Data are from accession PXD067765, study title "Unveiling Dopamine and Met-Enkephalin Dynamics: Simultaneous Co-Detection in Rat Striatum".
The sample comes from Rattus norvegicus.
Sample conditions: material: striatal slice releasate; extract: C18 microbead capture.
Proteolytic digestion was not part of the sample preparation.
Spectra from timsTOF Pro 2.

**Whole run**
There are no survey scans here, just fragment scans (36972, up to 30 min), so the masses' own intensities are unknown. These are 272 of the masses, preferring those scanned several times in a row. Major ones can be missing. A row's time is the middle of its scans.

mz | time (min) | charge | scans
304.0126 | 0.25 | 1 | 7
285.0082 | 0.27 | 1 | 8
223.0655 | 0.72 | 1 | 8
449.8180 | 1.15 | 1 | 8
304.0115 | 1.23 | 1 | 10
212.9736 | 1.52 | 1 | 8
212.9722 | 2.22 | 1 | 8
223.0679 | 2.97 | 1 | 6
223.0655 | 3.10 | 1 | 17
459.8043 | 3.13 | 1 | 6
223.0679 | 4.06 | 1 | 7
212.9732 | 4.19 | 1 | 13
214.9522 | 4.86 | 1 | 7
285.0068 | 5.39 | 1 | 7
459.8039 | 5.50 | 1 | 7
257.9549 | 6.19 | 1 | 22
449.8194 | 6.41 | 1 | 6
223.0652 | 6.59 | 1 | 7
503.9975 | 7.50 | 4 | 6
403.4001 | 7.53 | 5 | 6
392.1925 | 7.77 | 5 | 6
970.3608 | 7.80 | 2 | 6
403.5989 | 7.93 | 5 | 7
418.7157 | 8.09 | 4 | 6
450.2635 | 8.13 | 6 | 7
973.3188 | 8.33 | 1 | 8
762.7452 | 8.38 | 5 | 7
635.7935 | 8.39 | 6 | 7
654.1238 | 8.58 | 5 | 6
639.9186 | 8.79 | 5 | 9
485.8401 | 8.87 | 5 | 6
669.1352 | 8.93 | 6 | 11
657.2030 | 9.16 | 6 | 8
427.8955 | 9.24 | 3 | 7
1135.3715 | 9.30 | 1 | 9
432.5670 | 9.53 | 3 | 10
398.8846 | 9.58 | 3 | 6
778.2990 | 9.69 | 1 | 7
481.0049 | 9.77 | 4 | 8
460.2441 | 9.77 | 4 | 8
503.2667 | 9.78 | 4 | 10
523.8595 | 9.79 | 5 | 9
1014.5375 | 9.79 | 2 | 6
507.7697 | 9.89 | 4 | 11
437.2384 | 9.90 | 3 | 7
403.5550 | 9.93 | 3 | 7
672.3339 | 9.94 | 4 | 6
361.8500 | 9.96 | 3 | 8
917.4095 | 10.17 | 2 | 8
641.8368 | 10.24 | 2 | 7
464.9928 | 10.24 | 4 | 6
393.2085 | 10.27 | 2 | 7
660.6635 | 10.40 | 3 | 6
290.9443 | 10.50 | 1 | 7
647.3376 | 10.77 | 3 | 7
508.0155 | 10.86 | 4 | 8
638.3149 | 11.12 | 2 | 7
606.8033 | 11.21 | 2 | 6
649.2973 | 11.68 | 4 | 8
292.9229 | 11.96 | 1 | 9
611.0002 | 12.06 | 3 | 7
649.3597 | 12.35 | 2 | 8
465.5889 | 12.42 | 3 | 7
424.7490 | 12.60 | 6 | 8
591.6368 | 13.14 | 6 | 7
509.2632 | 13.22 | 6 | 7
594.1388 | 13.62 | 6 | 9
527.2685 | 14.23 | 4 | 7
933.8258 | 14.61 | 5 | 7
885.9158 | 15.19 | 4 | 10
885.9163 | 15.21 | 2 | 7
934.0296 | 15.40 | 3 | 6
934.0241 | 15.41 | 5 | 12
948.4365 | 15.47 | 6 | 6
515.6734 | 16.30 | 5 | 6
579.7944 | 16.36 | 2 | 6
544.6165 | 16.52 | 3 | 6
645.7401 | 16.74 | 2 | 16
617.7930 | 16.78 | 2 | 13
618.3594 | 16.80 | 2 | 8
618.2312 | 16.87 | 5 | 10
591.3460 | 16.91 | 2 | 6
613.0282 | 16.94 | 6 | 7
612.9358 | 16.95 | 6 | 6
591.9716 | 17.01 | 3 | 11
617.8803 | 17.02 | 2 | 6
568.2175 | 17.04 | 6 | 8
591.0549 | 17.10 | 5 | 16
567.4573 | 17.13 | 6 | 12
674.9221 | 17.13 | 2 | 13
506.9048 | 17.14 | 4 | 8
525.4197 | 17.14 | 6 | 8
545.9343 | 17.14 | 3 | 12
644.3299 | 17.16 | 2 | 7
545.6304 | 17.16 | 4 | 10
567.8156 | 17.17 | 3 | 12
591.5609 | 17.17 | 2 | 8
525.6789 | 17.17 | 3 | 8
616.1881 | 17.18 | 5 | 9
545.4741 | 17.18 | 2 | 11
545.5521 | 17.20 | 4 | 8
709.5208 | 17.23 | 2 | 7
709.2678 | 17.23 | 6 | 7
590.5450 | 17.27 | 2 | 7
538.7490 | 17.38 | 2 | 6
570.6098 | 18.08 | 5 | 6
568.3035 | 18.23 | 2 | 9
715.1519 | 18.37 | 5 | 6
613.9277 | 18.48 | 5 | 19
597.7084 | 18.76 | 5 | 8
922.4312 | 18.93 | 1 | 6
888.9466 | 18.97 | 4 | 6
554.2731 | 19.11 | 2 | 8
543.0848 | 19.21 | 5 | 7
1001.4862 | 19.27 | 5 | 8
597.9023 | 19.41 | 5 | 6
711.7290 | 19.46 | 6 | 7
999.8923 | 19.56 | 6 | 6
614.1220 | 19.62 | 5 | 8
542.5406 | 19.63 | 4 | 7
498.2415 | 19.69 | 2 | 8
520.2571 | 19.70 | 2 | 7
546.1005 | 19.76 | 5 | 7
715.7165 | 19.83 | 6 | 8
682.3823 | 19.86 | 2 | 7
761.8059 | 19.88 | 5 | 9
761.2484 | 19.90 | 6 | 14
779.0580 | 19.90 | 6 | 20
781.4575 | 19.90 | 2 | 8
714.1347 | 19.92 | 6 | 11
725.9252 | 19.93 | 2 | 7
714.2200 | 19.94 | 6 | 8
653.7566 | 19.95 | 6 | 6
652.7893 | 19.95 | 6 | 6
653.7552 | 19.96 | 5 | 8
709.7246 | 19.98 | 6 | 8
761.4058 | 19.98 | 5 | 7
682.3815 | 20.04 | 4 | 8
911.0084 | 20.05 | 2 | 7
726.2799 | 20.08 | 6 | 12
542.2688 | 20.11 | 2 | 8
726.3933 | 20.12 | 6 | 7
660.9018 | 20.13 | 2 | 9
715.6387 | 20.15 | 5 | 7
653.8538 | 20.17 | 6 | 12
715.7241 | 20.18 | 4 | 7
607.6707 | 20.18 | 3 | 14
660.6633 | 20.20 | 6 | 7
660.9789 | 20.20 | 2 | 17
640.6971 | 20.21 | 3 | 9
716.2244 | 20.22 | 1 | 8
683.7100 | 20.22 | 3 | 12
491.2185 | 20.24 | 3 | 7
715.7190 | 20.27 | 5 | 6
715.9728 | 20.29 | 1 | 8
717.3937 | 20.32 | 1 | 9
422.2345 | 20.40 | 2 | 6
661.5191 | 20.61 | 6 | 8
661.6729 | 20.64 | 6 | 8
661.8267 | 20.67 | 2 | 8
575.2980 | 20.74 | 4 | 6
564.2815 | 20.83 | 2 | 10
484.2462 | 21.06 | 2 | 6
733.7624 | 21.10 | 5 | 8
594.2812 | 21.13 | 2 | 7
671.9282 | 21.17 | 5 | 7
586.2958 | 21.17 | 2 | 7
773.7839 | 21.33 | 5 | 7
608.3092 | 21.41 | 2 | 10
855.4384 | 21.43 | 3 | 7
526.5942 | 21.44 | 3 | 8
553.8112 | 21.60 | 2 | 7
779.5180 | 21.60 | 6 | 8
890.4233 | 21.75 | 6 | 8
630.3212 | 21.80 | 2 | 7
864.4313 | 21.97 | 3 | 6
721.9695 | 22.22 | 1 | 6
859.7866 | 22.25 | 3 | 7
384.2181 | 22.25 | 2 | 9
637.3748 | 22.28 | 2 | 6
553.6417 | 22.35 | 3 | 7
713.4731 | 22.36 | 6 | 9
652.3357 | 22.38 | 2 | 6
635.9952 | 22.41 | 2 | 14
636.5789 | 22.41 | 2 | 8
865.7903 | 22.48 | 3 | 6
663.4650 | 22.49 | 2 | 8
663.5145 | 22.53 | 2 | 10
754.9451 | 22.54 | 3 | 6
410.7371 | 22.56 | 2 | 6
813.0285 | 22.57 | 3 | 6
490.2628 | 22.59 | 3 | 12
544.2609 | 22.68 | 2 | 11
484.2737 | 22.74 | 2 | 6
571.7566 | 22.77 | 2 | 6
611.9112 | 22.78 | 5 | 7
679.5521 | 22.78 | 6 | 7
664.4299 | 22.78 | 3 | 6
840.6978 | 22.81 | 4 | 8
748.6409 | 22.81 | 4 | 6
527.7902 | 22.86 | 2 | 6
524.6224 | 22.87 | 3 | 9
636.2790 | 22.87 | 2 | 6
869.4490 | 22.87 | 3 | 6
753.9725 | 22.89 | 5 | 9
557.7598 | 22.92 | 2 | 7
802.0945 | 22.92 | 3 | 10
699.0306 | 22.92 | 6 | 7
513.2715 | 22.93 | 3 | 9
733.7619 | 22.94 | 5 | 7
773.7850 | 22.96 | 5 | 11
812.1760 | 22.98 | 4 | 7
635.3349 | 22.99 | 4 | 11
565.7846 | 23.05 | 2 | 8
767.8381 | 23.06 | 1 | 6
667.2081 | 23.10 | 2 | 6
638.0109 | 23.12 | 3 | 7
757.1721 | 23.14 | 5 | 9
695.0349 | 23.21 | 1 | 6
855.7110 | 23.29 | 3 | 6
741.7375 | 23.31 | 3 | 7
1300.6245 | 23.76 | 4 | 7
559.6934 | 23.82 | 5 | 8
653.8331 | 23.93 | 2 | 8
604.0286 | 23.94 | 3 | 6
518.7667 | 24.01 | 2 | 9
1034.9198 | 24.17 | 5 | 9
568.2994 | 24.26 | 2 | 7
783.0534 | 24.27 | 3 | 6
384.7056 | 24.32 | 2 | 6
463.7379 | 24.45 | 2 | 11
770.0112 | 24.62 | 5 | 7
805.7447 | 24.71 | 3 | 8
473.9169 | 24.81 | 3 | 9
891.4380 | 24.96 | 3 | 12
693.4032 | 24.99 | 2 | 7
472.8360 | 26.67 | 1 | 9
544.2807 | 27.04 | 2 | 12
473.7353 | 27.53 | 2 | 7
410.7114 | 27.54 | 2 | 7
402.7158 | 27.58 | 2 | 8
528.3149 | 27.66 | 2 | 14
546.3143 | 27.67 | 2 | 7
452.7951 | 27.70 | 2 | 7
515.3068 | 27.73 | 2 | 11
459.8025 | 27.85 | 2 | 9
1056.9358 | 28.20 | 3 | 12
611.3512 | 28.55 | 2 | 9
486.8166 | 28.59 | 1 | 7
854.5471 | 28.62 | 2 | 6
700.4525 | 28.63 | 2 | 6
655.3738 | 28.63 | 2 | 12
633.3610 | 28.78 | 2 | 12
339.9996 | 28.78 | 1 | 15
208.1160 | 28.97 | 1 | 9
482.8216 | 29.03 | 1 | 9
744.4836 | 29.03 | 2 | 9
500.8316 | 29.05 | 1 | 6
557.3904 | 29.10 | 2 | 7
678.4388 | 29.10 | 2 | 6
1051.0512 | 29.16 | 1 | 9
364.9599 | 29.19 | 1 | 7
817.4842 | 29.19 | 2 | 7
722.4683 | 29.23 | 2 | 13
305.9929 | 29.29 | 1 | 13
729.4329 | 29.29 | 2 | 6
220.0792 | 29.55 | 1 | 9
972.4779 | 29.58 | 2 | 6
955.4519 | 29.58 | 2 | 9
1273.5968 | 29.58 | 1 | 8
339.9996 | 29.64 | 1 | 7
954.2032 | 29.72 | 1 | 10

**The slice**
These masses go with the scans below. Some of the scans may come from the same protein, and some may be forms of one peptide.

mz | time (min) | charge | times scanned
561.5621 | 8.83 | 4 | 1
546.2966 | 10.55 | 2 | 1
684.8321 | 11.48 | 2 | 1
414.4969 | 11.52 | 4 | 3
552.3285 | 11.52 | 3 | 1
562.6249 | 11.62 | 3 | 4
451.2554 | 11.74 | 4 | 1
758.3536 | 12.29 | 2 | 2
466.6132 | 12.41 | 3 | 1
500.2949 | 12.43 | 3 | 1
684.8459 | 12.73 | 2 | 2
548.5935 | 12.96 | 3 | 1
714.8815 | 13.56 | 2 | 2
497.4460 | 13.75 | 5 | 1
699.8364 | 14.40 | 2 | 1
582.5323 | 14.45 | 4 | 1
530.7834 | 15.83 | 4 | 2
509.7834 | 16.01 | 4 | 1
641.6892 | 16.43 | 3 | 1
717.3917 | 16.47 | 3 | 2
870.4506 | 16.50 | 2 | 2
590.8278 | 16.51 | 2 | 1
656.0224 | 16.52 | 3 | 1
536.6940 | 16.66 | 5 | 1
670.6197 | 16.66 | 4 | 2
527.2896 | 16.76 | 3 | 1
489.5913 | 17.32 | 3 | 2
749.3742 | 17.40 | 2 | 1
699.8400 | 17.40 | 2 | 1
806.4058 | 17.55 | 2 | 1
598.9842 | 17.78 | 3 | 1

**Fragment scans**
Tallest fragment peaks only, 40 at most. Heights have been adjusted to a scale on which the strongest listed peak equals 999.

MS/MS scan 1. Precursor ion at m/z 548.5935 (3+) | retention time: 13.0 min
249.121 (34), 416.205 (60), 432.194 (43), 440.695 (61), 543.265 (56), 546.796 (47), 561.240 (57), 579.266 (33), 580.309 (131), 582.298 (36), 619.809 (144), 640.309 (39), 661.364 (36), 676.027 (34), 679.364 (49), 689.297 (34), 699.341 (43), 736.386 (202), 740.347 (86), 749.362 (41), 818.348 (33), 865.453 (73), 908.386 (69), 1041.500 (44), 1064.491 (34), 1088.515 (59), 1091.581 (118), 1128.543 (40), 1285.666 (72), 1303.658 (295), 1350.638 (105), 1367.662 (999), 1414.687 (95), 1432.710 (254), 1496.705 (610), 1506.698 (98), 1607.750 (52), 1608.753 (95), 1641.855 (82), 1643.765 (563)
Candidate peptides: {"FEEM(ox)RQAGVFQSAK": 0.99}
Assignments: 249.121 is a2, 416.205 is y4-NH3, 432.194 is int M(ox)RQ, 561.240 is int EM(ox)RQ, 580.309 is y5, 619.809 is y11²⁺, 661.364 is y6-H2O, 679.364 is y6, 736.386 is y7, 740.347 is b13-H2O²⁺, 749.362 is b13²⁺, 908.386 is b7, 1064.491 is b9, 1091.581 is y10, 1303.658 is y12-CH4SO, 1350.638 is y12-NH3, 1367.662 is y12, 1432.710 is y13-CH4SO, 1496.705 is y13, 1643.765 is precursor

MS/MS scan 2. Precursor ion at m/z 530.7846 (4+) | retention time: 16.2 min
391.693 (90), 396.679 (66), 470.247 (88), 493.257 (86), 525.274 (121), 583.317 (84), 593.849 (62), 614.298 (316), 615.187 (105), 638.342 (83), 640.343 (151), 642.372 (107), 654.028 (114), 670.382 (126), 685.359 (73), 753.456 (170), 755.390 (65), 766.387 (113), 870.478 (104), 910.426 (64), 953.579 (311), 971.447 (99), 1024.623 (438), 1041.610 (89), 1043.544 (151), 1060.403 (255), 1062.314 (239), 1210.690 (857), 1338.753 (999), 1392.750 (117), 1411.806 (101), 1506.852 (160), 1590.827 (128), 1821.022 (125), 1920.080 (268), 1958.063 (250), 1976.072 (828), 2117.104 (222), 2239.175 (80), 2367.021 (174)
Candidate peptides: {"GSGQRQPAGAWASIKRLVTH": 0.90}
Assignments: 391.693 is b8²⁺, 470.247 is int GQRQ, 614.298 is b6, 640.343 is y17³⁺, 753.456 is y6, 910.426 is b10, 953.579 is y8, 1024.623 is y9, 1210.690 is y10, 1338.753 is y12, 1392.750 is y13-NH3, 1506.852 is y14, 1958.063 is y18-H2O, 1976.072 is y18

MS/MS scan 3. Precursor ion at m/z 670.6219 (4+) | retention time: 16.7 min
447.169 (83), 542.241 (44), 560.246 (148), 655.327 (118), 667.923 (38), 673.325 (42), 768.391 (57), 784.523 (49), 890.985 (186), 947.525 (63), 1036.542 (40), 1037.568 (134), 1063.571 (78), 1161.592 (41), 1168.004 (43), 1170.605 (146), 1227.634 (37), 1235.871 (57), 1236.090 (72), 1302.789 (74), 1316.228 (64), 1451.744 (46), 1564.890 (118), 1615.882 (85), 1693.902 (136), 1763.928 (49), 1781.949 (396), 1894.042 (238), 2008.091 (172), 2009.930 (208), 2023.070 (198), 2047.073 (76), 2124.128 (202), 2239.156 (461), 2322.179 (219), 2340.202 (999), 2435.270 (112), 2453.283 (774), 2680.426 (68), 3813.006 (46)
Candidate peptides: {"IIITDTEISEFDVKKSKNVPKQF": 0.99}
Assignments: 447.169 is int TDTE, 890.985 is y15²⁺, 947.525 is y8, 1161.592 is y20-H2O²⁺, 1170.605 is y20²⁺, 1302.789 is y11, 1564.890 is y13, 1693.902 is y14, 1763.928 is y15-NH3, 1894.042 is y16, 2023.070 is y17, 2124.128 is y18, 2239.156 is y19, 2322.179 is y20-H2O, 2340.202 is y20, 2435.270 is y21-H2O, 2453.283 is y21

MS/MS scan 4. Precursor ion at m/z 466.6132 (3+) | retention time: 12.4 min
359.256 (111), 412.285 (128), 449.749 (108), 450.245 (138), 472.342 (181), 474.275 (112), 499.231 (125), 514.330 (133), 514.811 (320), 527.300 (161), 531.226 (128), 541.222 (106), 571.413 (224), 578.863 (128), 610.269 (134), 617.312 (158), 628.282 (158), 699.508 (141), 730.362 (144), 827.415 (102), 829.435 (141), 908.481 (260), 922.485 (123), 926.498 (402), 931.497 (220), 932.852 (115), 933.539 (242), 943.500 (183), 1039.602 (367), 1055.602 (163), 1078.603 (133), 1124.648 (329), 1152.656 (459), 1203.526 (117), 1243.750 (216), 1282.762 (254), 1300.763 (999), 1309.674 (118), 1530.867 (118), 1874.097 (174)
Candidate peptides: {"PGSEKEAKVILVK": 0.99}
Assignments: 359.256 is y3, 412.285 is int AKVI, 472.342 is y4, 499.231 is b5, 514.330 is y9²⁺, 571.413 is y5, 578.863 is y10²⁺, 610.269 is b6-H2O, 628.282 is b6, 699.508 is y6, 827.415 is b8, 908.481 is b9-H2O, 926.498 is b9, 1039.602 is b10, 1124.648 is a11, 1152.656 is b11, 1243.750 is y11, 1282.762 is y12-H2O, 1300.763 is y12

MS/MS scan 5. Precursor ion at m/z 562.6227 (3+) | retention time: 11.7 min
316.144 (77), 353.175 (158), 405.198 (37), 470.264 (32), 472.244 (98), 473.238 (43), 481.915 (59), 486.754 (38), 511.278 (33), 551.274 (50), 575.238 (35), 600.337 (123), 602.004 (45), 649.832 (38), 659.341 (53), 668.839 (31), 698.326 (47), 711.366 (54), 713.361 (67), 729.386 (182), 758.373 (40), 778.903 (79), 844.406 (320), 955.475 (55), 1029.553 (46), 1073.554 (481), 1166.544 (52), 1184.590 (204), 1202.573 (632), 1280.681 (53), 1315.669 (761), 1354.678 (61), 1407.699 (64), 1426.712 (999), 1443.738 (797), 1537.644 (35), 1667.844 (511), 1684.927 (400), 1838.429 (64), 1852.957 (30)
Candidate peptides: {"EIQIETKDEKRPEA": 0.99}
Assignments: 316.144 is y3, 353.175 is b3-H2O, 472.244 is y4, 481.915 is y12³⁺, 486.754 is y8²⁺, 600.337 is y5, 649.832 is y11-NH3²⁺, 711.366 is y6-H2O, 713.361 is y12-H2O²⁺, 729.386 is y6, 778.903 is y13²⁺, 844.406 is y7, 955.475 is y8-NH3, 1073.554 is y9, 1184.590 is y10-H2O, 1202.573 is y10, 1315.669 is y11, 1426.712 is y12-NH3, 1443.738 is y12

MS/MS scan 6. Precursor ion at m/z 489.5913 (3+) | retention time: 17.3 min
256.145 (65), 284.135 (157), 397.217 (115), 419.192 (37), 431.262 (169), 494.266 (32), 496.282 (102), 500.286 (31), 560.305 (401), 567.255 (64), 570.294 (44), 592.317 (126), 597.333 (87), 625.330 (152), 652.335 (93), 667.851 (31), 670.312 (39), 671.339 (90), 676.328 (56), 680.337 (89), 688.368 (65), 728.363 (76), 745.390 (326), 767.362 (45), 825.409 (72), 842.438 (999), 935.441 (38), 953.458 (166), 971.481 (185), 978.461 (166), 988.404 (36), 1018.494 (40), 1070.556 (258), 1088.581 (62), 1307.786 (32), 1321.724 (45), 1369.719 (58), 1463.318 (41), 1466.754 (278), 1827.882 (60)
Candidate peptides: {"PWIVEPGQEAKRG": 0.99}
Assignments: 256.145 is a2, 284.135 is b2, 397.217 is b3, 431.262 is y4, 496.282 is b4, 560.305 is y5, 592.317 is y11²⁺, 597.333 is a5, 625.330 is b5, 671.339 is y6-NH3, 688.368 is y6, 728.363 is y7-NH3, 745.390 is y7, 825.409 is y8-NH3, 842.438 is y8, 953.458 is y9-H2O, 971.481 is y9, 1018.494 is b9-H2O, 1070.556 is y10, 1369.719 is y12, 1466.754 is precursor

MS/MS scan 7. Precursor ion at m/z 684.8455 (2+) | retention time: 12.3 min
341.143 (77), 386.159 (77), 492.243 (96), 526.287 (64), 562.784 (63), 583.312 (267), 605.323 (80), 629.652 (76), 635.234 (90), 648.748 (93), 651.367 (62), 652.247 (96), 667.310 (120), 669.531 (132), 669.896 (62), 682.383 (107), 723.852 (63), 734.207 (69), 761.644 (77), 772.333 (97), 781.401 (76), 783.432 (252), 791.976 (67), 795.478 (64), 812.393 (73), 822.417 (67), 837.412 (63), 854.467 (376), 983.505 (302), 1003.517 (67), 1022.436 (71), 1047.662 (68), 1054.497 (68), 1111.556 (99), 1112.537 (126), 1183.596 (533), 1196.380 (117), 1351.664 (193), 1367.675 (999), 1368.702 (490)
Candidate peptides: {"GQAEEATVGHIEK": 0.90}
Assignments: 386.159 is b4, 492.243 is y9²⁺, 526.287 is y4, 583.312 is y5, 682.383 is y6, 783.432 is y7, 837.412 is y8-NH3, 854.467 is y8, 983.505 is y9, 1112.537 is y10, 1183.596 is y11

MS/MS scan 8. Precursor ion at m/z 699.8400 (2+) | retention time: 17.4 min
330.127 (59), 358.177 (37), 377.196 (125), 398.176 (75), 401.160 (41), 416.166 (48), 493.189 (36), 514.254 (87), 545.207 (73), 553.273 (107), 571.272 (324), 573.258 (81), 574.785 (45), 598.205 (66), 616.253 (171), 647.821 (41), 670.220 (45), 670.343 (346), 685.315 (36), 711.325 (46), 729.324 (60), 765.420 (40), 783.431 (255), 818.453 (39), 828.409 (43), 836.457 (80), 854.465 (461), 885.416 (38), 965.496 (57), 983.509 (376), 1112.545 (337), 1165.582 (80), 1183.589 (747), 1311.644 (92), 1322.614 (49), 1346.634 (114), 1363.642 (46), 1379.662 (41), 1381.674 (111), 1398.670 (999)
Candidate peptides: {"SQAEEAIVGHTEK": 0.99}
Assignments: 330.127 is int AEE, 377.196 is y3, 398.176 is b4-H2O, 401.160 is int AEEA, 416.166 is b4, 514.254 is y4, 545.207 is b5, 553.273 is y5-H2O, 571.272 is y5, 616.253 is b6, 647.821 is y12-NH3²⁺, 670.343 is y6, 711.325 is b7-H2O, 729.324 is b7, 765.420 is y7-H2O, 783.431 is y7, 828.409 is b8, 836.457 is y8-H2O, 854.465 is y8, 885.416 is b9, 965.496 is y9-H2O, 983.509 is y9, 1112.545 is y10, 1165.582 is y11-H2O, 1183.589 is y11, 1311.644 is y12, 1398.670 is precursor

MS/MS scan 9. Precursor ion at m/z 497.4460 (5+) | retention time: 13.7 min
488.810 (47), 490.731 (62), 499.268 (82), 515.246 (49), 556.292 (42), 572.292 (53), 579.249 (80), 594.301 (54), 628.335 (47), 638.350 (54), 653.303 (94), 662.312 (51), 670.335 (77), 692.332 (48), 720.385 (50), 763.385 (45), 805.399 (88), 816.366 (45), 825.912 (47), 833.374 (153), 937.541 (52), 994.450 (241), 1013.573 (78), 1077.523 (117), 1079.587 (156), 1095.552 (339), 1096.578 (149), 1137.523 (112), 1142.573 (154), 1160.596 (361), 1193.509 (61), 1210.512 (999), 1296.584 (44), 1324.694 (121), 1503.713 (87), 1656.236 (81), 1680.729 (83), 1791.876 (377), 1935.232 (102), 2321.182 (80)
Candidate peptides: {"RRNENYFDDIPRSKLERQM(ox)": 0.99}
Assignments: 490.731 is b7²⁺, 515.246 is y4-CH4SO, 556.292 is b4, 572.292 is y9-NH3²⁺, 579.249 is y4, 628.335 is y10-H2O²⁺, 653.303 is b5-NH3, 662.312 is b10²⁺, 670.335 is b5, 692.332 is y5, 805.399 is a6, 816.366 is b6-NH3, 825.912 is y13²⁺, 833.374 is b6, 1095.552 is b17²⁺, 1142.573 is y9-H2O, 1160.596 is y9, 1193.509 is b9-NH3, 1210.512 is b9, 1503.713 is y12, 1791.876 is b14

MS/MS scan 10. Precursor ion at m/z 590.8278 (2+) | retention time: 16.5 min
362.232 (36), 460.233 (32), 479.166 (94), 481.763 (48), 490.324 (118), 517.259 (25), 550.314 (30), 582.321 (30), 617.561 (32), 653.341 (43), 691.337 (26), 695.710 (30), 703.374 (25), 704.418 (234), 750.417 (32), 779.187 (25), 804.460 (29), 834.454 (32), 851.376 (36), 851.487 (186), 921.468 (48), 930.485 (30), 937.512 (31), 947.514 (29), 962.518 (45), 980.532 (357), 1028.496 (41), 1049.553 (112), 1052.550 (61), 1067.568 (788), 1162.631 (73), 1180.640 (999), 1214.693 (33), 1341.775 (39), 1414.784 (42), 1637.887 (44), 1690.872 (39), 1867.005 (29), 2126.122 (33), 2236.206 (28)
Candidate peptides: {"ISEFDVKKSK": 0.99}
Assignments: 362.232 is y3, 479.166 is int SEFD, 481.763 is y8-H2O²⁺, 490.324 is y4, 582.321 is precursor-NH3²⁺, 691.337 is b6, 704.418 is y6, 834.454 is y7-NH3, 851.487 is y7, 930.485 is b8-NH3, 947.514 is b8, 962.518 is y8-H2O, 980.532 is y8, 1049.553 is y9-H2O, 1067.568 is y9, 1180.640 is precursor

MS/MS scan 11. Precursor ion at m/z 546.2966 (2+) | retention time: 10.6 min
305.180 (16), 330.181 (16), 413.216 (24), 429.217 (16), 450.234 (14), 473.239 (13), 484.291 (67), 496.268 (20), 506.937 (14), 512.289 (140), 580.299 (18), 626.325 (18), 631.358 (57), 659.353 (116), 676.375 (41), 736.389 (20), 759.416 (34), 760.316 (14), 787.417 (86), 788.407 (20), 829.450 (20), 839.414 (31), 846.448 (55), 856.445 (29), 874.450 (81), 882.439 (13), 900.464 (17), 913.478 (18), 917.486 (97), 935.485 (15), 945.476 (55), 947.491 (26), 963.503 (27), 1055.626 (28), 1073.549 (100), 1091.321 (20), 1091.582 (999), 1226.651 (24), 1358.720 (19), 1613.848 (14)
Candidate peptides: {"RQAGVFQSAK": 0.99}
Assignments: 305.180 is y3, 330.181 is b6²⁺, 413.216 is b4, 429.217 is b8-NH3²⁺, 473.239 is b9²⁺, 484.291 is a5, 512.289 is b5, 580.299 is y5, 631.358 is a6, 659.353 is b6, 736.389 is y7, 759.416 is a7, 787.417 is b7, 788.407 is b7 13C, 846.448 is a8, 856.445 is b8-H2O, 874.450 is b8, 917.486 is y9-H2O, 935.485 is y9, 945.476 is b9, 1091.582 is precursor

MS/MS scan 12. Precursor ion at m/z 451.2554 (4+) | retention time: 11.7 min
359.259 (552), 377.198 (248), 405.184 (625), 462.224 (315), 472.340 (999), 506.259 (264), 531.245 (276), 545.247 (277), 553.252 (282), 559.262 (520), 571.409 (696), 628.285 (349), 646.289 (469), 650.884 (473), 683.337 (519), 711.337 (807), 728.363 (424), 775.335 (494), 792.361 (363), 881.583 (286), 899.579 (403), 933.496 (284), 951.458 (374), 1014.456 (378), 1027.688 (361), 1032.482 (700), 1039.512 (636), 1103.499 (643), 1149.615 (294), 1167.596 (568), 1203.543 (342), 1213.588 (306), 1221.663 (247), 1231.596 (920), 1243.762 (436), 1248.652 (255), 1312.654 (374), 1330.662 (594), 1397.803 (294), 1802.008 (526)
Against scan 4, the neutral mass is about 404.17 Da heavier. Shared peaks include scan 4's y3, y4, y5 and y11. Moved by the same mass: that scan's b8 to 1231.596 (b11 here), b9 to 1330.662 (b12 here).
Candidate peptides: {"M(ox)RTPGSEKEAKVILVK": 0.99}
Assignments: 359.259 is y3, 377.198 is a3, 405.184 is b3, 472.340 is y4, 559.262 is b5, 571.409 is y5, 628.285 is b6-H2O, 646.289 is b6, 650.884 is y12²⁺, 711.337 is b7-CH4SO, 775.335 is b7, 881.583 is y8-H2O, 899.579 is y8, 1014.456 is b9-H2O, 1027.688 is y9, 1032.482 is b9, 1039.512 is b10-CH4SO, 1103.499 is b10, 1167.596 is b11-CH4SO, 1213.588 is b11-H2O, 1231.596 is b11, 1243.762 is y11, 1312.654 is b12-H2O, 1330.662 is b12, 1397.803 is y13, 1802.008 is precursor

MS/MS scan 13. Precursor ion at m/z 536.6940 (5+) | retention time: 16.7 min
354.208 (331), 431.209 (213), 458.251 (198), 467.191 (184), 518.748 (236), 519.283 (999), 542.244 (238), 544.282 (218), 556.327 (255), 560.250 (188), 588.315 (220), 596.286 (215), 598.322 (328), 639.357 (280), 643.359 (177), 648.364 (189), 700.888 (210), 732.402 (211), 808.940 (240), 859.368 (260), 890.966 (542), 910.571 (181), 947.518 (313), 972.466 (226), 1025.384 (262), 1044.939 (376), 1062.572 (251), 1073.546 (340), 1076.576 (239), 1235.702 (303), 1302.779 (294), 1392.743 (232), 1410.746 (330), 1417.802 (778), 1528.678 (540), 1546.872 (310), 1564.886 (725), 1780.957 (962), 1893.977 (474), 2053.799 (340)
The same neutral mass as scan 3, at another charge and at about the same time. Shared peaks include scan 3's y8, y11, y13 and y15²⁺.
Candidate peptides: {"IIITDTEISEFDVKKSKNVPKQF": 0.90}
Assignments: 354.208 is int PKQ, 431.209 is int ITDT, 519.283 is y4, 556.327 is b5, 639.357 is b6-H2O, 643.359 is y11-NH3²⁺, 700.888 is y12-NH3²⁺, 732.402 is y6, 890.966 is y15²⁺, 947.518 is y8, 1062.572 is y18²⁺, 1302.779 is y11, 1417.802 is y12, 1546.872 is y13-H2O, 1564.886 is y13, 1780.957 is y15, 1893.977 is y16

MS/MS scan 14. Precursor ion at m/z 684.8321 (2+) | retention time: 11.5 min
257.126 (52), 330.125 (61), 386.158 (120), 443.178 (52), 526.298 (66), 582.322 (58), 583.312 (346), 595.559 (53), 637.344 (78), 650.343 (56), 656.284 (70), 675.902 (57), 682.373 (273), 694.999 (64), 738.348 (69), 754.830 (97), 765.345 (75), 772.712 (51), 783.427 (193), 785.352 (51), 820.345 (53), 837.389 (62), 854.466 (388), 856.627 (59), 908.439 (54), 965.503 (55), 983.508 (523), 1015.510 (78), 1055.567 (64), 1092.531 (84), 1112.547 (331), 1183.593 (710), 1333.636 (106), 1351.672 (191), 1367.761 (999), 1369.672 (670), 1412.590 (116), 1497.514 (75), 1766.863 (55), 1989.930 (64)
Same precursor as scan 7. The peaks in common include that scan's y4, y5, y6, y7, y8, y9, y10 and y11.
Candidate peptides: {"GQAEEATVGHIEK": 0.99}
Assignments: 257.126 is b3, 330.125 is int AEE, 386.158 is b4, 526.298 is y4, 583.312 is y5, 682.373 is y6, 783.427 is y7, 854.466 is y8, 965.503 is y9-H2O, 983.508 is y9, 1112.547 is y10, 1183.593 is y11

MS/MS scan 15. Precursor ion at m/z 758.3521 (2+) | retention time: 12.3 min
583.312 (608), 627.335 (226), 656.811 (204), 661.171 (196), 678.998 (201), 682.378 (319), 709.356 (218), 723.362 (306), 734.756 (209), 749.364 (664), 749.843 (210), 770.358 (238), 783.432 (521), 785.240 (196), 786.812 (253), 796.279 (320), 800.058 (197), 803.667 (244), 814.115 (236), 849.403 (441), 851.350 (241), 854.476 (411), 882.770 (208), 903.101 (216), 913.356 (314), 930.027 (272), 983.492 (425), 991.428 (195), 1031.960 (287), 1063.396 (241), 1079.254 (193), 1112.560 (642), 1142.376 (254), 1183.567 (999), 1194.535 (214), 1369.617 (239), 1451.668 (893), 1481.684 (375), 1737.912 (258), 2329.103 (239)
Against scan 7, this peptide measures about 147.01 Da heavier. Recurring here: that scan's y5, y6, y7, y8, y9 and y10.
Candidate peptides: {"M(ox)GQAEEATVGHIEK": 0.99}
Assignments: 583.312 is y5, 682.378 is y6, 749.364 is precursor-H2O²⁺, 749.843 is precursor-NH3²⁺, 783.432 is y7, 854.476 is y8, 983.492 is y9, 1112.560 is y10, 1183.567 is y11, 1369.617 is b13

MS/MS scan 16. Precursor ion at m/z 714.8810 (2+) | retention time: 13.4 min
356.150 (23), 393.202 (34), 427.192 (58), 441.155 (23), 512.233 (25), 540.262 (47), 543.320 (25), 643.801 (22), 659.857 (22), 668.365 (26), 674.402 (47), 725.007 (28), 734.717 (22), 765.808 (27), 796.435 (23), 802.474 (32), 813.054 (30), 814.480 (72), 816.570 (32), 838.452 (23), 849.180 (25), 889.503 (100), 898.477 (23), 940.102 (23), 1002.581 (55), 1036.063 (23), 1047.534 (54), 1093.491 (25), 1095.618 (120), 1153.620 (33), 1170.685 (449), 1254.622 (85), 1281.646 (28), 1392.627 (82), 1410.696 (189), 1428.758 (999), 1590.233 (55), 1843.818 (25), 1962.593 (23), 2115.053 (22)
Candidate peptides: {"EEPAISQAKKATVG": 0.99}
Assignments: 356.150 is b3, 427.192 is b4, 540.262 is b5, 668.365 is b13-H2O²⁺, 674.402 is y7, 802.474 is y8, 889.503 is y9, 1002.581 is y10, 1153.620 is b11, 1170.685 is y12, 1254.622 is b12, 1428.758 is precursor

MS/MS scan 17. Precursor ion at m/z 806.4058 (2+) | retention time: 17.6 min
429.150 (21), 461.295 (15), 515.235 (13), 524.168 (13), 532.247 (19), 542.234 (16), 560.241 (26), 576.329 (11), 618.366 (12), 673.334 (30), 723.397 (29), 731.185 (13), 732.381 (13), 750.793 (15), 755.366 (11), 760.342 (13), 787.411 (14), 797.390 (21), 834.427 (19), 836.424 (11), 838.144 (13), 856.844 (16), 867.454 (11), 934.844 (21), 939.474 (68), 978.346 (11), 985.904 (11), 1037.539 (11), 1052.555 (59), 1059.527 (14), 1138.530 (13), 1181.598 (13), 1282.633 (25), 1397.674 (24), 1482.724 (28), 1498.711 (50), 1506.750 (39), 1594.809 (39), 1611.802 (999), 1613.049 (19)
Candidate peptides: {"ITDTEISEFDVKKS": 0.99}
Assignments: 461.295 is y4, 542.234 is b5-H2O, 560.241 is b5, 576.329 is y5, 673.334 is b6, 723.397 is y6, 797.390 is precursor-H2O²⁺, 834.427 is y7-H2O, 939.474 is y8, 1052.555 is y9, 1181.598 is y10, 1282.633 is y11, 1397.674 is y12, 1498.711 is y13, 1506.750 is b13, 1611.802 is precursor

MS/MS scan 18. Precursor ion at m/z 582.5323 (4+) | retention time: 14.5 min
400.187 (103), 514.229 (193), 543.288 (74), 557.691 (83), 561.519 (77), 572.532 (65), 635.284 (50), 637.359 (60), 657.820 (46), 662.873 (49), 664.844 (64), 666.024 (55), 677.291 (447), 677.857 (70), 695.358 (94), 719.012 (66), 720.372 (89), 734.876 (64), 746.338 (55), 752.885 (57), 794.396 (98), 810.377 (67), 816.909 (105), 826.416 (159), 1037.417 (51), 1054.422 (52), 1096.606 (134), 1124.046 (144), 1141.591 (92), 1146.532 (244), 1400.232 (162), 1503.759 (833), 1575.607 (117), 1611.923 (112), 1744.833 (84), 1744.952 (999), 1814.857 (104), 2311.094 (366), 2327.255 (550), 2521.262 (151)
Against scan 9, the neutral mass is about 156.09 Da lighter. Shifted by that mass: that scan's b5 to 514.229 (b4 here), b6 to 677.291 (b5 here), b9 to 1054.422 (b8 here).
Candidate peptides: {"RNENYFDDIPRSKLERQM(ox)": 0.80, "other": 0.20}
Assignments: 400.187 is b3, 514.229 is b4, 637.359 is y10²⁺, 677.291 is b5, 816.909 is y13-H2O²⁺, 1037.417 is b8-NH3, 1054.422 is b8, 1096.606 is y9-CH4SO, 1503.759 is y12

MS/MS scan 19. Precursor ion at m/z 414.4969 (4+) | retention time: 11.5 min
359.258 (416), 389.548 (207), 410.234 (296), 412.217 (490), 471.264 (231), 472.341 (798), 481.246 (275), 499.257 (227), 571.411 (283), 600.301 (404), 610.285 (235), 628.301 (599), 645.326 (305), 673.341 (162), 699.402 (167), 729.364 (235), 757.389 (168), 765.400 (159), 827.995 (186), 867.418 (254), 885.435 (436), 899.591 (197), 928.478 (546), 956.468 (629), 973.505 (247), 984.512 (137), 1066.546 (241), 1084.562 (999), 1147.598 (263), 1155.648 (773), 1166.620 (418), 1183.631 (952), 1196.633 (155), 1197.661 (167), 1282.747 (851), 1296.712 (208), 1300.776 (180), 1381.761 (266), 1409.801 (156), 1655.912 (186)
Against scan 4, this peptide measures about 257.14 Da heavier. The peaks in common include scan 4's y3, y4, y5 and y12. Shifted by that mass: that scan's b6 to 885.435 (b8 here), b8 to 1084.562 (b10 here), b9 to 1183.631 (b11 here), b11 to 1409.801 (b13 here).
Candidate peptides: {"RTPGSEKEAKVILVK": 0.99}
Assignments: 359.258 is y3, 410.234 is precursor-NH3⁴⁺, 412.217 is b4, 471.264 is a5, 472.341 is y4, 481.246 is b5-H2O, 499.257 is b5, 571.411 is y5, 600.301 is a6, 610.285 is b6-H2O, 628.301 is b6, 699.402 is y13²⁺, 827.995 is precursor²⁺, 867.418 is b8-H2O, 885.435 is b8, 899.591 is y8, 928.478 is a9, 956.468 is b9, 1066.546 is b10-H2O, 1084.562 is b10, 1155.648 is a11, 1166.620 is b11-NH3, 1183.631 is b11, 1282.747 is y12-H2O, 1296.712 is b12, 1300.776 is y12, 1409.801 is b13

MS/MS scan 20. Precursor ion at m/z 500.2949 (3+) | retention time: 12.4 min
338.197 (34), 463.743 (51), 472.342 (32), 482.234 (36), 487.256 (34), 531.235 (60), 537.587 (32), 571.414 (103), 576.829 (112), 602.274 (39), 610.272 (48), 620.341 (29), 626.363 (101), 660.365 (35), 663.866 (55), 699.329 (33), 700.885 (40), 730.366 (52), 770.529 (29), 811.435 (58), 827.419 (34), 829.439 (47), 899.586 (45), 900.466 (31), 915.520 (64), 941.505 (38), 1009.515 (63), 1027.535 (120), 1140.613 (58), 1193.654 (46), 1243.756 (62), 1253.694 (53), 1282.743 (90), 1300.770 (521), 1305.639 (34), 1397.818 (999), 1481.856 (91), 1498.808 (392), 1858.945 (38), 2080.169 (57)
Against scan 4, this peptide measures about 101.05 Da heavier. Recurring here: that scan's y4, y5, y11 and y12. Moved by the same mass: scan 4's b9 to 1027.535 (b10 here), b11 to 1253.694 (b12 here).
Candidate peptides: {"TPGSEKEAKVILVK": 0.99}
Assignments: 472.342 is y4, 571.414 is y5, 770.529 is y7, 899.586 is y8, 1009.515 is b10-H2O, 1027.535 is b10, 1140.613 is b11, 1243.756 is y11, 1253.694 is b12, 1282.743 is y12-H2O, 1300.770 is y12, 1397.818 is y13

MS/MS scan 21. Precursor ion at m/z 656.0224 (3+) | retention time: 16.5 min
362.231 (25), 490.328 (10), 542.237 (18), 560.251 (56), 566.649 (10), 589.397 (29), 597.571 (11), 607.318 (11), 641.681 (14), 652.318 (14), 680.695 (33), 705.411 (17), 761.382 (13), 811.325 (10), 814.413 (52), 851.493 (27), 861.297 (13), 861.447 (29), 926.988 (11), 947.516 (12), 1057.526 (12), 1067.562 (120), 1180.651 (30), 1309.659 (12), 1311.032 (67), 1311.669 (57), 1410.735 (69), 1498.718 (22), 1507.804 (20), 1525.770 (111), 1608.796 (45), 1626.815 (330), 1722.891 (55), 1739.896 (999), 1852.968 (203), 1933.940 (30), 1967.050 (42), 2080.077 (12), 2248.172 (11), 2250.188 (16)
Compared with scan 13, the neutral mass is about 713.39 Da lighter. Moved by the same mass: that scan's y11 to 589.397 (y5 here), y13 to 851.493 (y7 here), y15 to 1067.562 (y9 here).
Candidate peptides: {"IIITDTEISEFDVKKSK": 0.99}
Assignments: 362.231 is y3, 490.328 is y4, 589.397 is y5, 851.493 is y7, 861.447 is y15-H2O²⁺, 926.988 is y16²⁺, 1067.562 is y9, 1180.651 is y10, 1309.659 is y11, 1410.735 is y12, 1525.770 is y13, 1608.796 is y14-H2O, 1626.815 is y14, 1722.891 is y15-NH3, 1739.896 is y15, 1852.968 is y16

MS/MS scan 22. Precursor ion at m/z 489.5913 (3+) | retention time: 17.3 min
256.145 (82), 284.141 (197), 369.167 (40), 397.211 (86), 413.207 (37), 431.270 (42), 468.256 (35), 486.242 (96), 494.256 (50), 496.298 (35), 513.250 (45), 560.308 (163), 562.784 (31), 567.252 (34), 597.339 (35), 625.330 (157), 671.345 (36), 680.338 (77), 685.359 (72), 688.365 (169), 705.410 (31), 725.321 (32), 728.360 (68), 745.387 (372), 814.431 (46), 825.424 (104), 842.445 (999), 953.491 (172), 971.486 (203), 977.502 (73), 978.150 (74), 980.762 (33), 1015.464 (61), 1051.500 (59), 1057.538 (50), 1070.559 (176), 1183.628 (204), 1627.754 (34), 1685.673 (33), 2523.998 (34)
The same precursor as scan 6 and at about the same time. Recurring here: that scan's b5, y4, y5, y6, y7, y8, y9 and y10.
Candidate peptides: {"PWIVEPGQEAKRG": 0.99}
Assignments: 256.145 is a2, 284.141 is b2, 397.211 is b3, 413.207 is y8-NH3²⁺, 431.270 is y4, 486.242 is y9²⁺, 496.298 is b4, 560.308 is y5, 597.339 is a5, 625.330 is b5, 671.345 is y6-NH3, 685.359 is y12²⁺, 688.365 is y6, 728.360 is y7-NH3, 745.387 is y7, 825.424 is y8-NH3, 842.445 is y8, 953.491 is y9-H2O, 971.486 is y9, 1070.559 is y10, 1183.628 is y11

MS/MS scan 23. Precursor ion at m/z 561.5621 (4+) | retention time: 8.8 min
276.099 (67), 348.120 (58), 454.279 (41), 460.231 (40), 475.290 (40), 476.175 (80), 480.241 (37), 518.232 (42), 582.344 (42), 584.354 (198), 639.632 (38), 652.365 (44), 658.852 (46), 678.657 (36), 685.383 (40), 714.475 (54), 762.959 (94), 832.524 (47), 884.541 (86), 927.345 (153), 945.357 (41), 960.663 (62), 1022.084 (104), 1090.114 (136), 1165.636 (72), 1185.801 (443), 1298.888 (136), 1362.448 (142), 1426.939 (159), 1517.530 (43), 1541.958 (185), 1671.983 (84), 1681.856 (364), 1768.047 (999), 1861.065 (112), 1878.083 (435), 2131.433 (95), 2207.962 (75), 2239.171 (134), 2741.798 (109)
Candidate peptides: {"AEM(ox)QPEDGALPKKKTKSKLK": 0.90}
Assignments: 276.099 is int M(ox)Q, 348.120 is b3, 476.175 is b4, 762.959 is y14-NH3²⁺, 884.541 is y16²⁺, 927.345 is b9-H2O, 945.357 is b9, 960.663 is y8, 1022.084 is y18²⁺, 1185.801 is y10, 1298.888 is y11, 1426.939 is y13, 1541.958 is y14, 1768.047 is y16, 1878.083 is y17-H2O

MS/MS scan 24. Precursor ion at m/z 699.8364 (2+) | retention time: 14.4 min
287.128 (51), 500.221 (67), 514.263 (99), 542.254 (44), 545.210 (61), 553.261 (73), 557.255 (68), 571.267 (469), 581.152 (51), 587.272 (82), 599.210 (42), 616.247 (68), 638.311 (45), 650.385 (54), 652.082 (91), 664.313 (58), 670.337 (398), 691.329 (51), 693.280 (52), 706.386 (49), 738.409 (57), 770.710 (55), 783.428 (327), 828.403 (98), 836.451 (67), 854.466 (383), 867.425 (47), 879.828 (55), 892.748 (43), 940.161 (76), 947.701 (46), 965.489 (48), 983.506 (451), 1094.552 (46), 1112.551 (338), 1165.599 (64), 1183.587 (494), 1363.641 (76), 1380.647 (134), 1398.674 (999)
Same precursor as scan 8, but 3 min earlier. The peaks in common include that scan's y4, y5, y6, y7, y8, y9, y10 and y11.
Candidate peptides: {"SQAEEAIVGHTEK": 0.99}
Assignments: 287.128 is b3, 514.263 is y4, 545.210 is b5, 553.261 is y5-H2O, 571.267 is y5, 599.210 is b6-NH3, 616.247 is b6, 670.337 is y6, 691.329 is precursor-NH3²⁺, 783.428 is y7, 828.403 is b8, 836.451 is y8-H2O, 854.466 is y8, 867.425 is b9-H2O, 965.489 is y9-H2O, 983.506 is y9, 1094.552 is y10-H2O, 1112.551 is y10, 1165.599 is y11-H2O, 1183.587 is y11, 1398.674 is precursor

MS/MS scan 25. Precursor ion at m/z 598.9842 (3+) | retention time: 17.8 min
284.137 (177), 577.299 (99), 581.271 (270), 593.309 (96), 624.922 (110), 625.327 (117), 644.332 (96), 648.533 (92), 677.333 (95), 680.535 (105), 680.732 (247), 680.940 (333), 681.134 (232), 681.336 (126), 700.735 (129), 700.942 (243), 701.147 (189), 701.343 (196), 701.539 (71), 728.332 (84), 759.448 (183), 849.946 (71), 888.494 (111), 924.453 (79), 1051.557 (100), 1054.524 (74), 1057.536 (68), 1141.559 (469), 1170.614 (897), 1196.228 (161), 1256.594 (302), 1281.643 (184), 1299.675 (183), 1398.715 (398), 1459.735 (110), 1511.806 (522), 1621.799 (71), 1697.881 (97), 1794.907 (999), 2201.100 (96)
Relative to scan 6, this peptide measures about 328.18 Da heavier. Recurring here: scan 6's b2 and b5. Shifted by that mass: scan 6's y4 to 759.448 (y7 here), y5 to 888.494 (y8 here), y8 to 1170.614 (y11 here), y9 to 1299.675 (y12 here), y10 to 1398.715 (y13 here).
Candidate peptides: {"PWIVEPGQEAKRGINT": 0.90}
Assignments: 284.137 is b2, 577.299 is y11-NH3²⁺, 593.309 is precursor-NH3³⁺, 625.327 is b5, 759.448 is y7, 888.494 is y8, 1170.614 is y11, 1281.643 is y12-H2O, 1299.675 is y12, 1398.715 is y13, 1511.806 is y14, 1697.881 is y15

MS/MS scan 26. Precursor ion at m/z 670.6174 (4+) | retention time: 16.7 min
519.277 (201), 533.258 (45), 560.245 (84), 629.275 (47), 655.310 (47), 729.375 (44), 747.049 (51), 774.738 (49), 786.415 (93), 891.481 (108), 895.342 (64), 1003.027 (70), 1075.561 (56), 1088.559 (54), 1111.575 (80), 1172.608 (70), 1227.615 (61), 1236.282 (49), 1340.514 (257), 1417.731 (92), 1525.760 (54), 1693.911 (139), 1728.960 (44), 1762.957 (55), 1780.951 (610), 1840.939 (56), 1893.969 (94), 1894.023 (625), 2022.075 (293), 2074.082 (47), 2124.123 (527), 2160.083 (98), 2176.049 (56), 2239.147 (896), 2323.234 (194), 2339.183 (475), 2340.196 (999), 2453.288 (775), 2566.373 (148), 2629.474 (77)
Same precursor as scan 3 and at about the same time. The peaks in common include that scan's y14, y16, y18, y19, y20 and y21.
Candidate peptides: {"IIITDTEISEFDVKKSKNVPKQF": 0.90}
Assignments: 519.277 is y4, 747.049 is y19³⁺, 786.415 is b7, 1003.027 is y17-H2O²⁺, 1111.575 is y19-NH3²⁺, 1693.911 is y14, 1762.957 is y15-H2O, 1780.951 is y15, 1894.023 is y16, 2124.123 is y18, 2239.147 is y19, 2340.196 is y20, 2453.288 is y21, 2566.373 is y22

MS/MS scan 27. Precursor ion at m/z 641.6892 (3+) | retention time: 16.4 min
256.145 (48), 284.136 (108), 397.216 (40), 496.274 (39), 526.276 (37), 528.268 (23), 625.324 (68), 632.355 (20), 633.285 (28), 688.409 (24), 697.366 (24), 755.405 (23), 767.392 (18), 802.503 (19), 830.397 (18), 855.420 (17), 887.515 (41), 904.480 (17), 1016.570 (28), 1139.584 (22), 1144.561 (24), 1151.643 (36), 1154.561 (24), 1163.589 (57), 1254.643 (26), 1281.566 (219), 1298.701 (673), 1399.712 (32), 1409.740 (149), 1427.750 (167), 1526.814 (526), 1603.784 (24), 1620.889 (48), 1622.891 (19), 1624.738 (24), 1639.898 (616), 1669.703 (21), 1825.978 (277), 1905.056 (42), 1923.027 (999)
Against scan 25, the neutral mass is about 128.12 Da heavier. The peaks in common include that scan's b2 and b5. Moved by the same mass: that scan's y11 to 1298.701 (y12 here), y13 to 1526.814 (y14 here), y14 to 1639.898 (y15 here), y15 to 1825.978 (y16 here).
Candidate peptides: {"PWIVEPGQEAKRGINTK": 0.99}
Assignments: 256.145 is a2, 284.136 is b2, 397.216 is b3, 496.274 is b4, 528.268 is int WIVE, 625.324 is b5, 688.409 is y6, 755.405 is y14-NH3²⁺, 887.515 is y8, 904.480 is y16-H2O²⁺, 1016.570 is y9, 1298.701 is y12, 1409.740 is y13-H2O, 1427.750 is y13, 1526.814 is y14, 1622.891 is y15-NH3, 1639.898 is y15, 1825.978 is y16, 1923.027 is precursor

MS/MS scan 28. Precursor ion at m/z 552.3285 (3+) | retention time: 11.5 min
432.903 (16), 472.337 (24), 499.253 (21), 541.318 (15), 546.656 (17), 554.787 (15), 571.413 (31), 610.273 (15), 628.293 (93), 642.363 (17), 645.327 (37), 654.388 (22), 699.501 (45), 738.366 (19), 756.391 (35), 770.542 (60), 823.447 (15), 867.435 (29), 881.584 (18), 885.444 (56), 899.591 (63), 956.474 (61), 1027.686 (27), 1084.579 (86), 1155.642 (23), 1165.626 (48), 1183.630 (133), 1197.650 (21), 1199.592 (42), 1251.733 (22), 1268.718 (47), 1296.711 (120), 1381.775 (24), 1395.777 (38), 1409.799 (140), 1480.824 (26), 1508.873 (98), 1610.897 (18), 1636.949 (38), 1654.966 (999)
The same neutral mass as scan 19, at another charge and at about the same time. Recurring here: that scan's b9, b10, b11, b12, b13, y4, y5 and y8.
Candidate peptides: {"RTPGSEKEAKVILVK": 0.99}
Assignments: 472.337 is y4, 499.253 is b5, 546.656 is precursor-NH3³⁺, 571.413 is y5, 610.273 is b6-H2O, 628.293 is b6, 642.363 is y12-NH3²⁺, 699.501 is y6, 738.366 is b7-H2O, 756.391 is b7, 770.542 is y7, 867.435 is b8-H2O, 881.584 is y8-H2O, 885.444 is b8, 899.591 is y8, 956.474 is b9, 1027.686 is y9, 1084.579 is b10, 1155.642 is a11, 1165.626 is b11-H2O, 1183.630 is b11, 1268.718 is a12, 1296.711 is b12, 1409.799 is b13, 1480.824 is y14-H2O, 1508.873 is b14, 1654.966 is precursor

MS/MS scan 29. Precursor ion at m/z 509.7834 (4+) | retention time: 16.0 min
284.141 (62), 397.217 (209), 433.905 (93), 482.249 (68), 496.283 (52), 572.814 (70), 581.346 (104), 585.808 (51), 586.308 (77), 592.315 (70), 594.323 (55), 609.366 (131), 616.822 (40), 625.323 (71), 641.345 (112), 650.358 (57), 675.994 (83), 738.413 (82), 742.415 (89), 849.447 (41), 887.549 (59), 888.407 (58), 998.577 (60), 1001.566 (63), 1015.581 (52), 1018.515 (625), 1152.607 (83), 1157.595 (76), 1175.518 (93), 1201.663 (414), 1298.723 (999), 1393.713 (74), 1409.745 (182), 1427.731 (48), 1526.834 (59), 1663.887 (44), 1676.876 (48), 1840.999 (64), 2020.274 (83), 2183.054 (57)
Compared with scan 27, this peptide measures about 113.06 Da heavier. Recurring here: that scan's y12, y13 and y14.
Candidate peptides: {"LPWIVEPGQEAKRGINTK": 0.90}
Assignments: 284.141 is int PW, 397.217 is b3, 496.283 is int PWIV, 572.814 is y10²⁺, 592.315 is y11-H2O²⁺, 609.366 is b5, 625.323 is int PWIVE, 641.345 is y12-NH3²⁺, 738.413 is b6, 887.549 is y8, 998.577 is y9-H2O, 1201.663 is y11, 1298.723 is y12, 1409.745 is y13-H2O, 1427.731 is y13, 1526.834 is y14

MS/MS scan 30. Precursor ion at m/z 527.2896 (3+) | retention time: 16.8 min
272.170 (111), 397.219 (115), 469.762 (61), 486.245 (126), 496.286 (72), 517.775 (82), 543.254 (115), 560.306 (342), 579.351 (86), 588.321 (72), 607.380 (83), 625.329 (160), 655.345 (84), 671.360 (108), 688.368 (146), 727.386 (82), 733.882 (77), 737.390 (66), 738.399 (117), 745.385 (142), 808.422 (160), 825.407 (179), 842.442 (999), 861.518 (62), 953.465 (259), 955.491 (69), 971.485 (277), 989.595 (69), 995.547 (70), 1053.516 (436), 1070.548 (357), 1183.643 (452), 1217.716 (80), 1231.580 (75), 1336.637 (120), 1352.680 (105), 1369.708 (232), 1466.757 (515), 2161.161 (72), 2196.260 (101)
Compared with scan 6, the neutral mass is about 113.09 Da heavier. Recurring here: scan 6's y5, y6, y7, y8, y9, y10 and y12. Moved by the same mass: that scan's b2 to 397.219 (b3 here).
Candidate peptides: {"LPWIVEPGQEAKRG": 0.99}
Assignments: 397.219 is b3, 486.245 is y9²⁺, 496.286 is int PWIV, 560.306 is y5, 625.329 is int PWIVE, 688.368 is y6, 727.386 is y7-H2O, 733.882 is y13²⁺, 738.399 is b6, 745.385 is y7, 825.407 is y8-NH3, 842.442 is y8, 953.465 is y9-H2O, 971.485 is y9, 1053.516 is y10-NH3, 1070.548 is y10, 1183.643 is y11, 1352.680 is y12-NH3, 1369.708 is y12, 1466.757 is y13

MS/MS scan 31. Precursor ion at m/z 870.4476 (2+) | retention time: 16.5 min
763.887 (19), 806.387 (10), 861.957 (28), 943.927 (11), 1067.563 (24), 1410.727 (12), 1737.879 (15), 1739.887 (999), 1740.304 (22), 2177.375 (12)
Candidate peptides: {"ITDTEISEFDVKKSK": 0.60, "other": 0.40}
Assignments: 861.957 is precursor-NH3²⁺, 1067.563 is y9, 1410.727 is y12, 1739.887 is precursor

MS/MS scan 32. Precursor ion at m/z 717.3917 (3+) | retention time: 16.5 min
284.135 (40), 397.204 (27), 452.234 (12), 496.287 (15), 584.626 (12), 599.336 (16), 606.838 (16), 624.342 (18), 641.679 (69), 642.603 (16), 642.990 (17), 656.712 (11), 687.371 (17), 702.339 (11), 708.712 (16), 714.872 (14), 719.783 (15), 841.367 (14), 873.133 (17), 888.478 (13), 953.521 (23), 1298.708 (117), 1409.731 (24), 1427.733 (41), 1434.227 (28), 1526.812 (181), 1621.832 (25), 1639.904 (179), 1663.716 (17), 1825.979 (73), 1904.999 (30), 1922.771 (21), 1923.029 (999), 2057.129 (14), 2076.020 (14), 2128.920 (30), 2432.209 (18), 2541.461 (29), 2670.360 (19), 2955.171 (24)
Relative to scan 29, this peptide measures about 114.05 Da heavier. The peaks in common include scan 29's y12, y13 and y14.
Candidate peptides: {"NLPWIVEPGQEAKRGINTK": 0.90}
Assignments: 284.135 is int PW, 496.287 is int PWIV, 624.342 is b5, 641.679 is y17³⁺, 953.521 is y17-NH3²⁺, 1298.708 is y12, 1409.731 is y13-H2O, 1427.733 is y13, 1526.812 is y14, 1639.904 is y15, 1825.979 is y16, 1904.999 is y17-H2O, 1923.029 is y17

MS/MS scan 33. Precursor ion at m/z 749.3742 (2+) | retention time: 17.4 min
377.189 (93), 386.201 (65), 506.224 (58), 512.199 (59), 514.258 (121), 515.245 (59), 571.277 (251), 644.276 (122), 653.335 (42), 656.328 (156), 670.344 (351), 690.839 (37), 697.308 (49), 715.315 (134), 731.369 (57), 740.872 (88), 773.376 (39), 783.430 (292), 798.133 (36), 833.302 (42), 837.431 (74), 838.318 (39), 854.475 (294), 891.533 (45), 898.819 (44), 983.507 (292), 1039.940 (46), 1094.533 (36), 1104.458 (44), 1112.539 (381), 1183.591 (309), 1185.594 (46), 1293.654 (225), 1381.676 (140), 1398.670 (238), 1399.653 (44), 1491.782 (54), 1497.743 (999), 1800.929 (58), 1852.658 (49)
Compared with scan 8, the neutral mass is about 99.07 Da heavier. Recurring here: that scan's y4, y5, y6, y7, y8, y9, y10 and y11. Moved by the same mass: that scan's b4 to 515.245 (b5 here), b5 to 644.276 (b6 here), b6 to 715.315 (b7 here).
Candidate peptides: {"VSQAEEAIVGHTEK": 0.99}
Assignments: 377.189 is y3, 386.201 is b4, 514.258 is y4, 515.245 is b5, 571.277 is y5, 644.276 is b6, 653.335 is y6-NH3, 656.328 is y12²⁺, 670.344 is y6, 690.839 is y13-H2O²⁺, 697.308 is b7-H2O, 715.315 is b7, 740.872 is precursor-NH3²⁺, 783.430 is y7, 837.431 is y8-NH3, 854.475 is y8, 983.507 is y9, 1094.533 is y10-H2O, 1112.539 is y10, 1183.591 is y11, 1293.654 is y12-H2O, 1381.676 is y13-NH3, 1398.670 is y13, 1399.653 is y13 13C, 1497.743 is precursor

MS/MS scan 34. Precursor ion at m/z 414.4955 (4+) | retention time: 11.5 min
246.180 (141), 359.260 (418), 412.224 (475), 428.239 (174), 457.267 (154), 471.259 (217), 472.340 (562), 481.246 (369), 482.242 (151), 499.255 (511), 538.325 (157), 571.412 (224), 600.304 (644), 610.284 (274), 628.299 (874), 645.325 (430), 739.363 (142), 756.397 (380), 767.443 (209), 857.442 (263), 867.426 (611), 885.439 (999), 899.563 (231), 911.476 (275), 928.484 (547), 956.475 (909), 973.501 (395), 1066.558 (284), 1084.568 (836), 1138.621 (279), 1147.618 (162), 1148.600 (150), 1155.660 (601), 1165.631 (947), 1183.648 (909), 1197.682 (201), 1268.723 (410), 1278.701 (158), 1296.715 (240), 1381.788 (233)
Same precursor as scan 19 and at about the same time. The peaks in common include scan 19's b8, b9, b10, b11, b12, y3, y4 and y5.
Candidate peptides: {"RTPGSEKEAKVILVK": 0.99}
Assignments: 246.180 is y2, 359.260 is y3, 412.224 is b4, 457.267 is int KEAK, 471.259 is a5, 472.340 is y4, 481.246 is b5-H2O, 482.242 is b5-NH3, 499.255 is b5, 571.412 is y5, 600.304 is a6, 610.284 is b6-H2O, 628.299 is b6, 739.363 is b7-NH3, 756.397 is b7, 857.442 is a8, 867.426 is b8-H2O, 885.439 is b8, 899.563 is y8, 928.484 is a9, 956.475 is b9, 1066.558 is b10-H2O, 1084.568 is b10, 1165.631 is b11-H2O, 1183.648 is b11, 1268.723 is a12, 1278.701 is b12-H2O, 1296.715 is b12

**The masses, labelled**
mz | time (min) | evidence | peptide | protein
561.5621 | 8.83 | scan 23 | AEM(ox)QPEDGALPKKKTKSKLK | Akap5
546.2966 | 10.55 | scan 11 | RQAGVFQSAK | Cox6c2
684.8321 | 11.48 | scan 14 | GQAEEATVGHIEK | Akap5
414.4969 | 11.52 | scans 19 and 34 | RTPGSEKEAKVILVK | Akap5
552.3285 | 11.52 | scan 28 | RTPGSEKEAKVILVK | Akap5
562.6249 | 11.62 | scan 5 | EIQIETKDEKRPEA | Akap5
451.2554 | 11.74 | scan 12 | M(ox)RTPGSEKEAKVILVK | Akap5
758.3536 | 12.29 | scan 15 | M(ox)GQAEEATVGHIEK | Akap5
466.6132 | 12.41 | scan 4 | PGSEKEAKVILVK | Akap5
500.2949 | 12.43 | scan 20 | TPGSEKEAKVILVK | Akap5
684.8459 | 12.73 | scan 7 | GQAEEATVGHIEK | Akap5
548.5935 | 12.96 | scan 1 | FEEM(ox)RQAGVFQSAK | Cox6c2
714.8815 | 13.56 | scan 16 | EEPAISQAKKATVG | Akap5
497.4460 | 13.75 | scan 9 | RRNENYFDDIPRSKLERQM(ox) | Anks1b
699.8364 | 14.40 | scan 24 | SQAEEAIVGHTEK | Akap5
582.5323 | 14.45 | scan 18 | RNENYFDDIPRSKLERQM(ox) (uncertain) | Anks1b, if the peptide is right
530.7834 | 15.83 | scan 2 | GSGQRQPAGAWASIKRLVTH | Akap5
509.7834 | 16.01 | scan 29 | LPWIVEPGQEAKRGINTK | Anks1b
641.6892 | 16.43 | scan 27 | PWIVEPGQEAKRGINTK | Anks1b
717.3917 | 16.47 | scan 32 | NLPWIVEPGQEAKRGINTK | Anks1b
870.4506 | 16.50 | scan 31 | ITDTEISEFDVKKSK (uncertain) | Akap5, if the peptide is right
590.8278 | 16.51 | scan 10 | ISEFDVKKSK | Akap5
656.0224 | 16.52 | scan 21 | IIITDTEISEFDVKKSK | Akap5
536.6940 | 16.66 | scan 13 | IIITDTEISEFDVKKSKNVPKQF | Akap5
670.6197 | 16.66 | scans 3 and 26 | IIITDTEISEFDVKKSKNVPKQF | Akap5
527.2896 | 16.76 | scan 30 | LPWIVEPGQEAKRG | Anks1b
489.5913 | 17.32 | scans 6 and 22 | PWIVEPGQEAKRG | Anks1b
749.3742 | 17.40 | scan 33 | VSQAEEAIVGHTEK | Akap5
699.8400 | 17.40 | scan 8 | SQAEEAIVGHTEK | Akap5
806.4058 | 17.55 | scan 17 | ITDTEISEFDVKKS | Akap5
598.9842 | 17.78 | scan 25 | PWIVEPGQEAKRGINT | Anks1b

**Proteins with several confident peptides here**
- Scans 1 and 11: 2 peptides of Cytochrome c oxidase subunit 6C-2 (Cox6c2, P11951). These scans cover residues 63-76 of its 76 residues.
- Scans 2, 3, 4, 5, 7, 8, 10, 12, 13, 14, 15, 16, 17, 19, 20, 21, 23, 24, 26, 28, 33 and 34: 16 peptides of A-kinase anchor protein 5 (Akap5, P24587). These scans cover residues 7-20, 67-86, 101-120, 218-233, 378-391, 398-411, 414-427 and 627-649 of its 714 residues. Scan 31 may belong here too.
- Scans 6, 9, 22, 25, 27, 29, 30 and 32: 7 peptides of Ankyrin repeat and sterile alpha motif domain-containing protein 1B (Anks1b, P0C6S7). These scans cover residues 1002-1020 and 1236-1254 of its 1260 residues. Scan 18 may belong here too.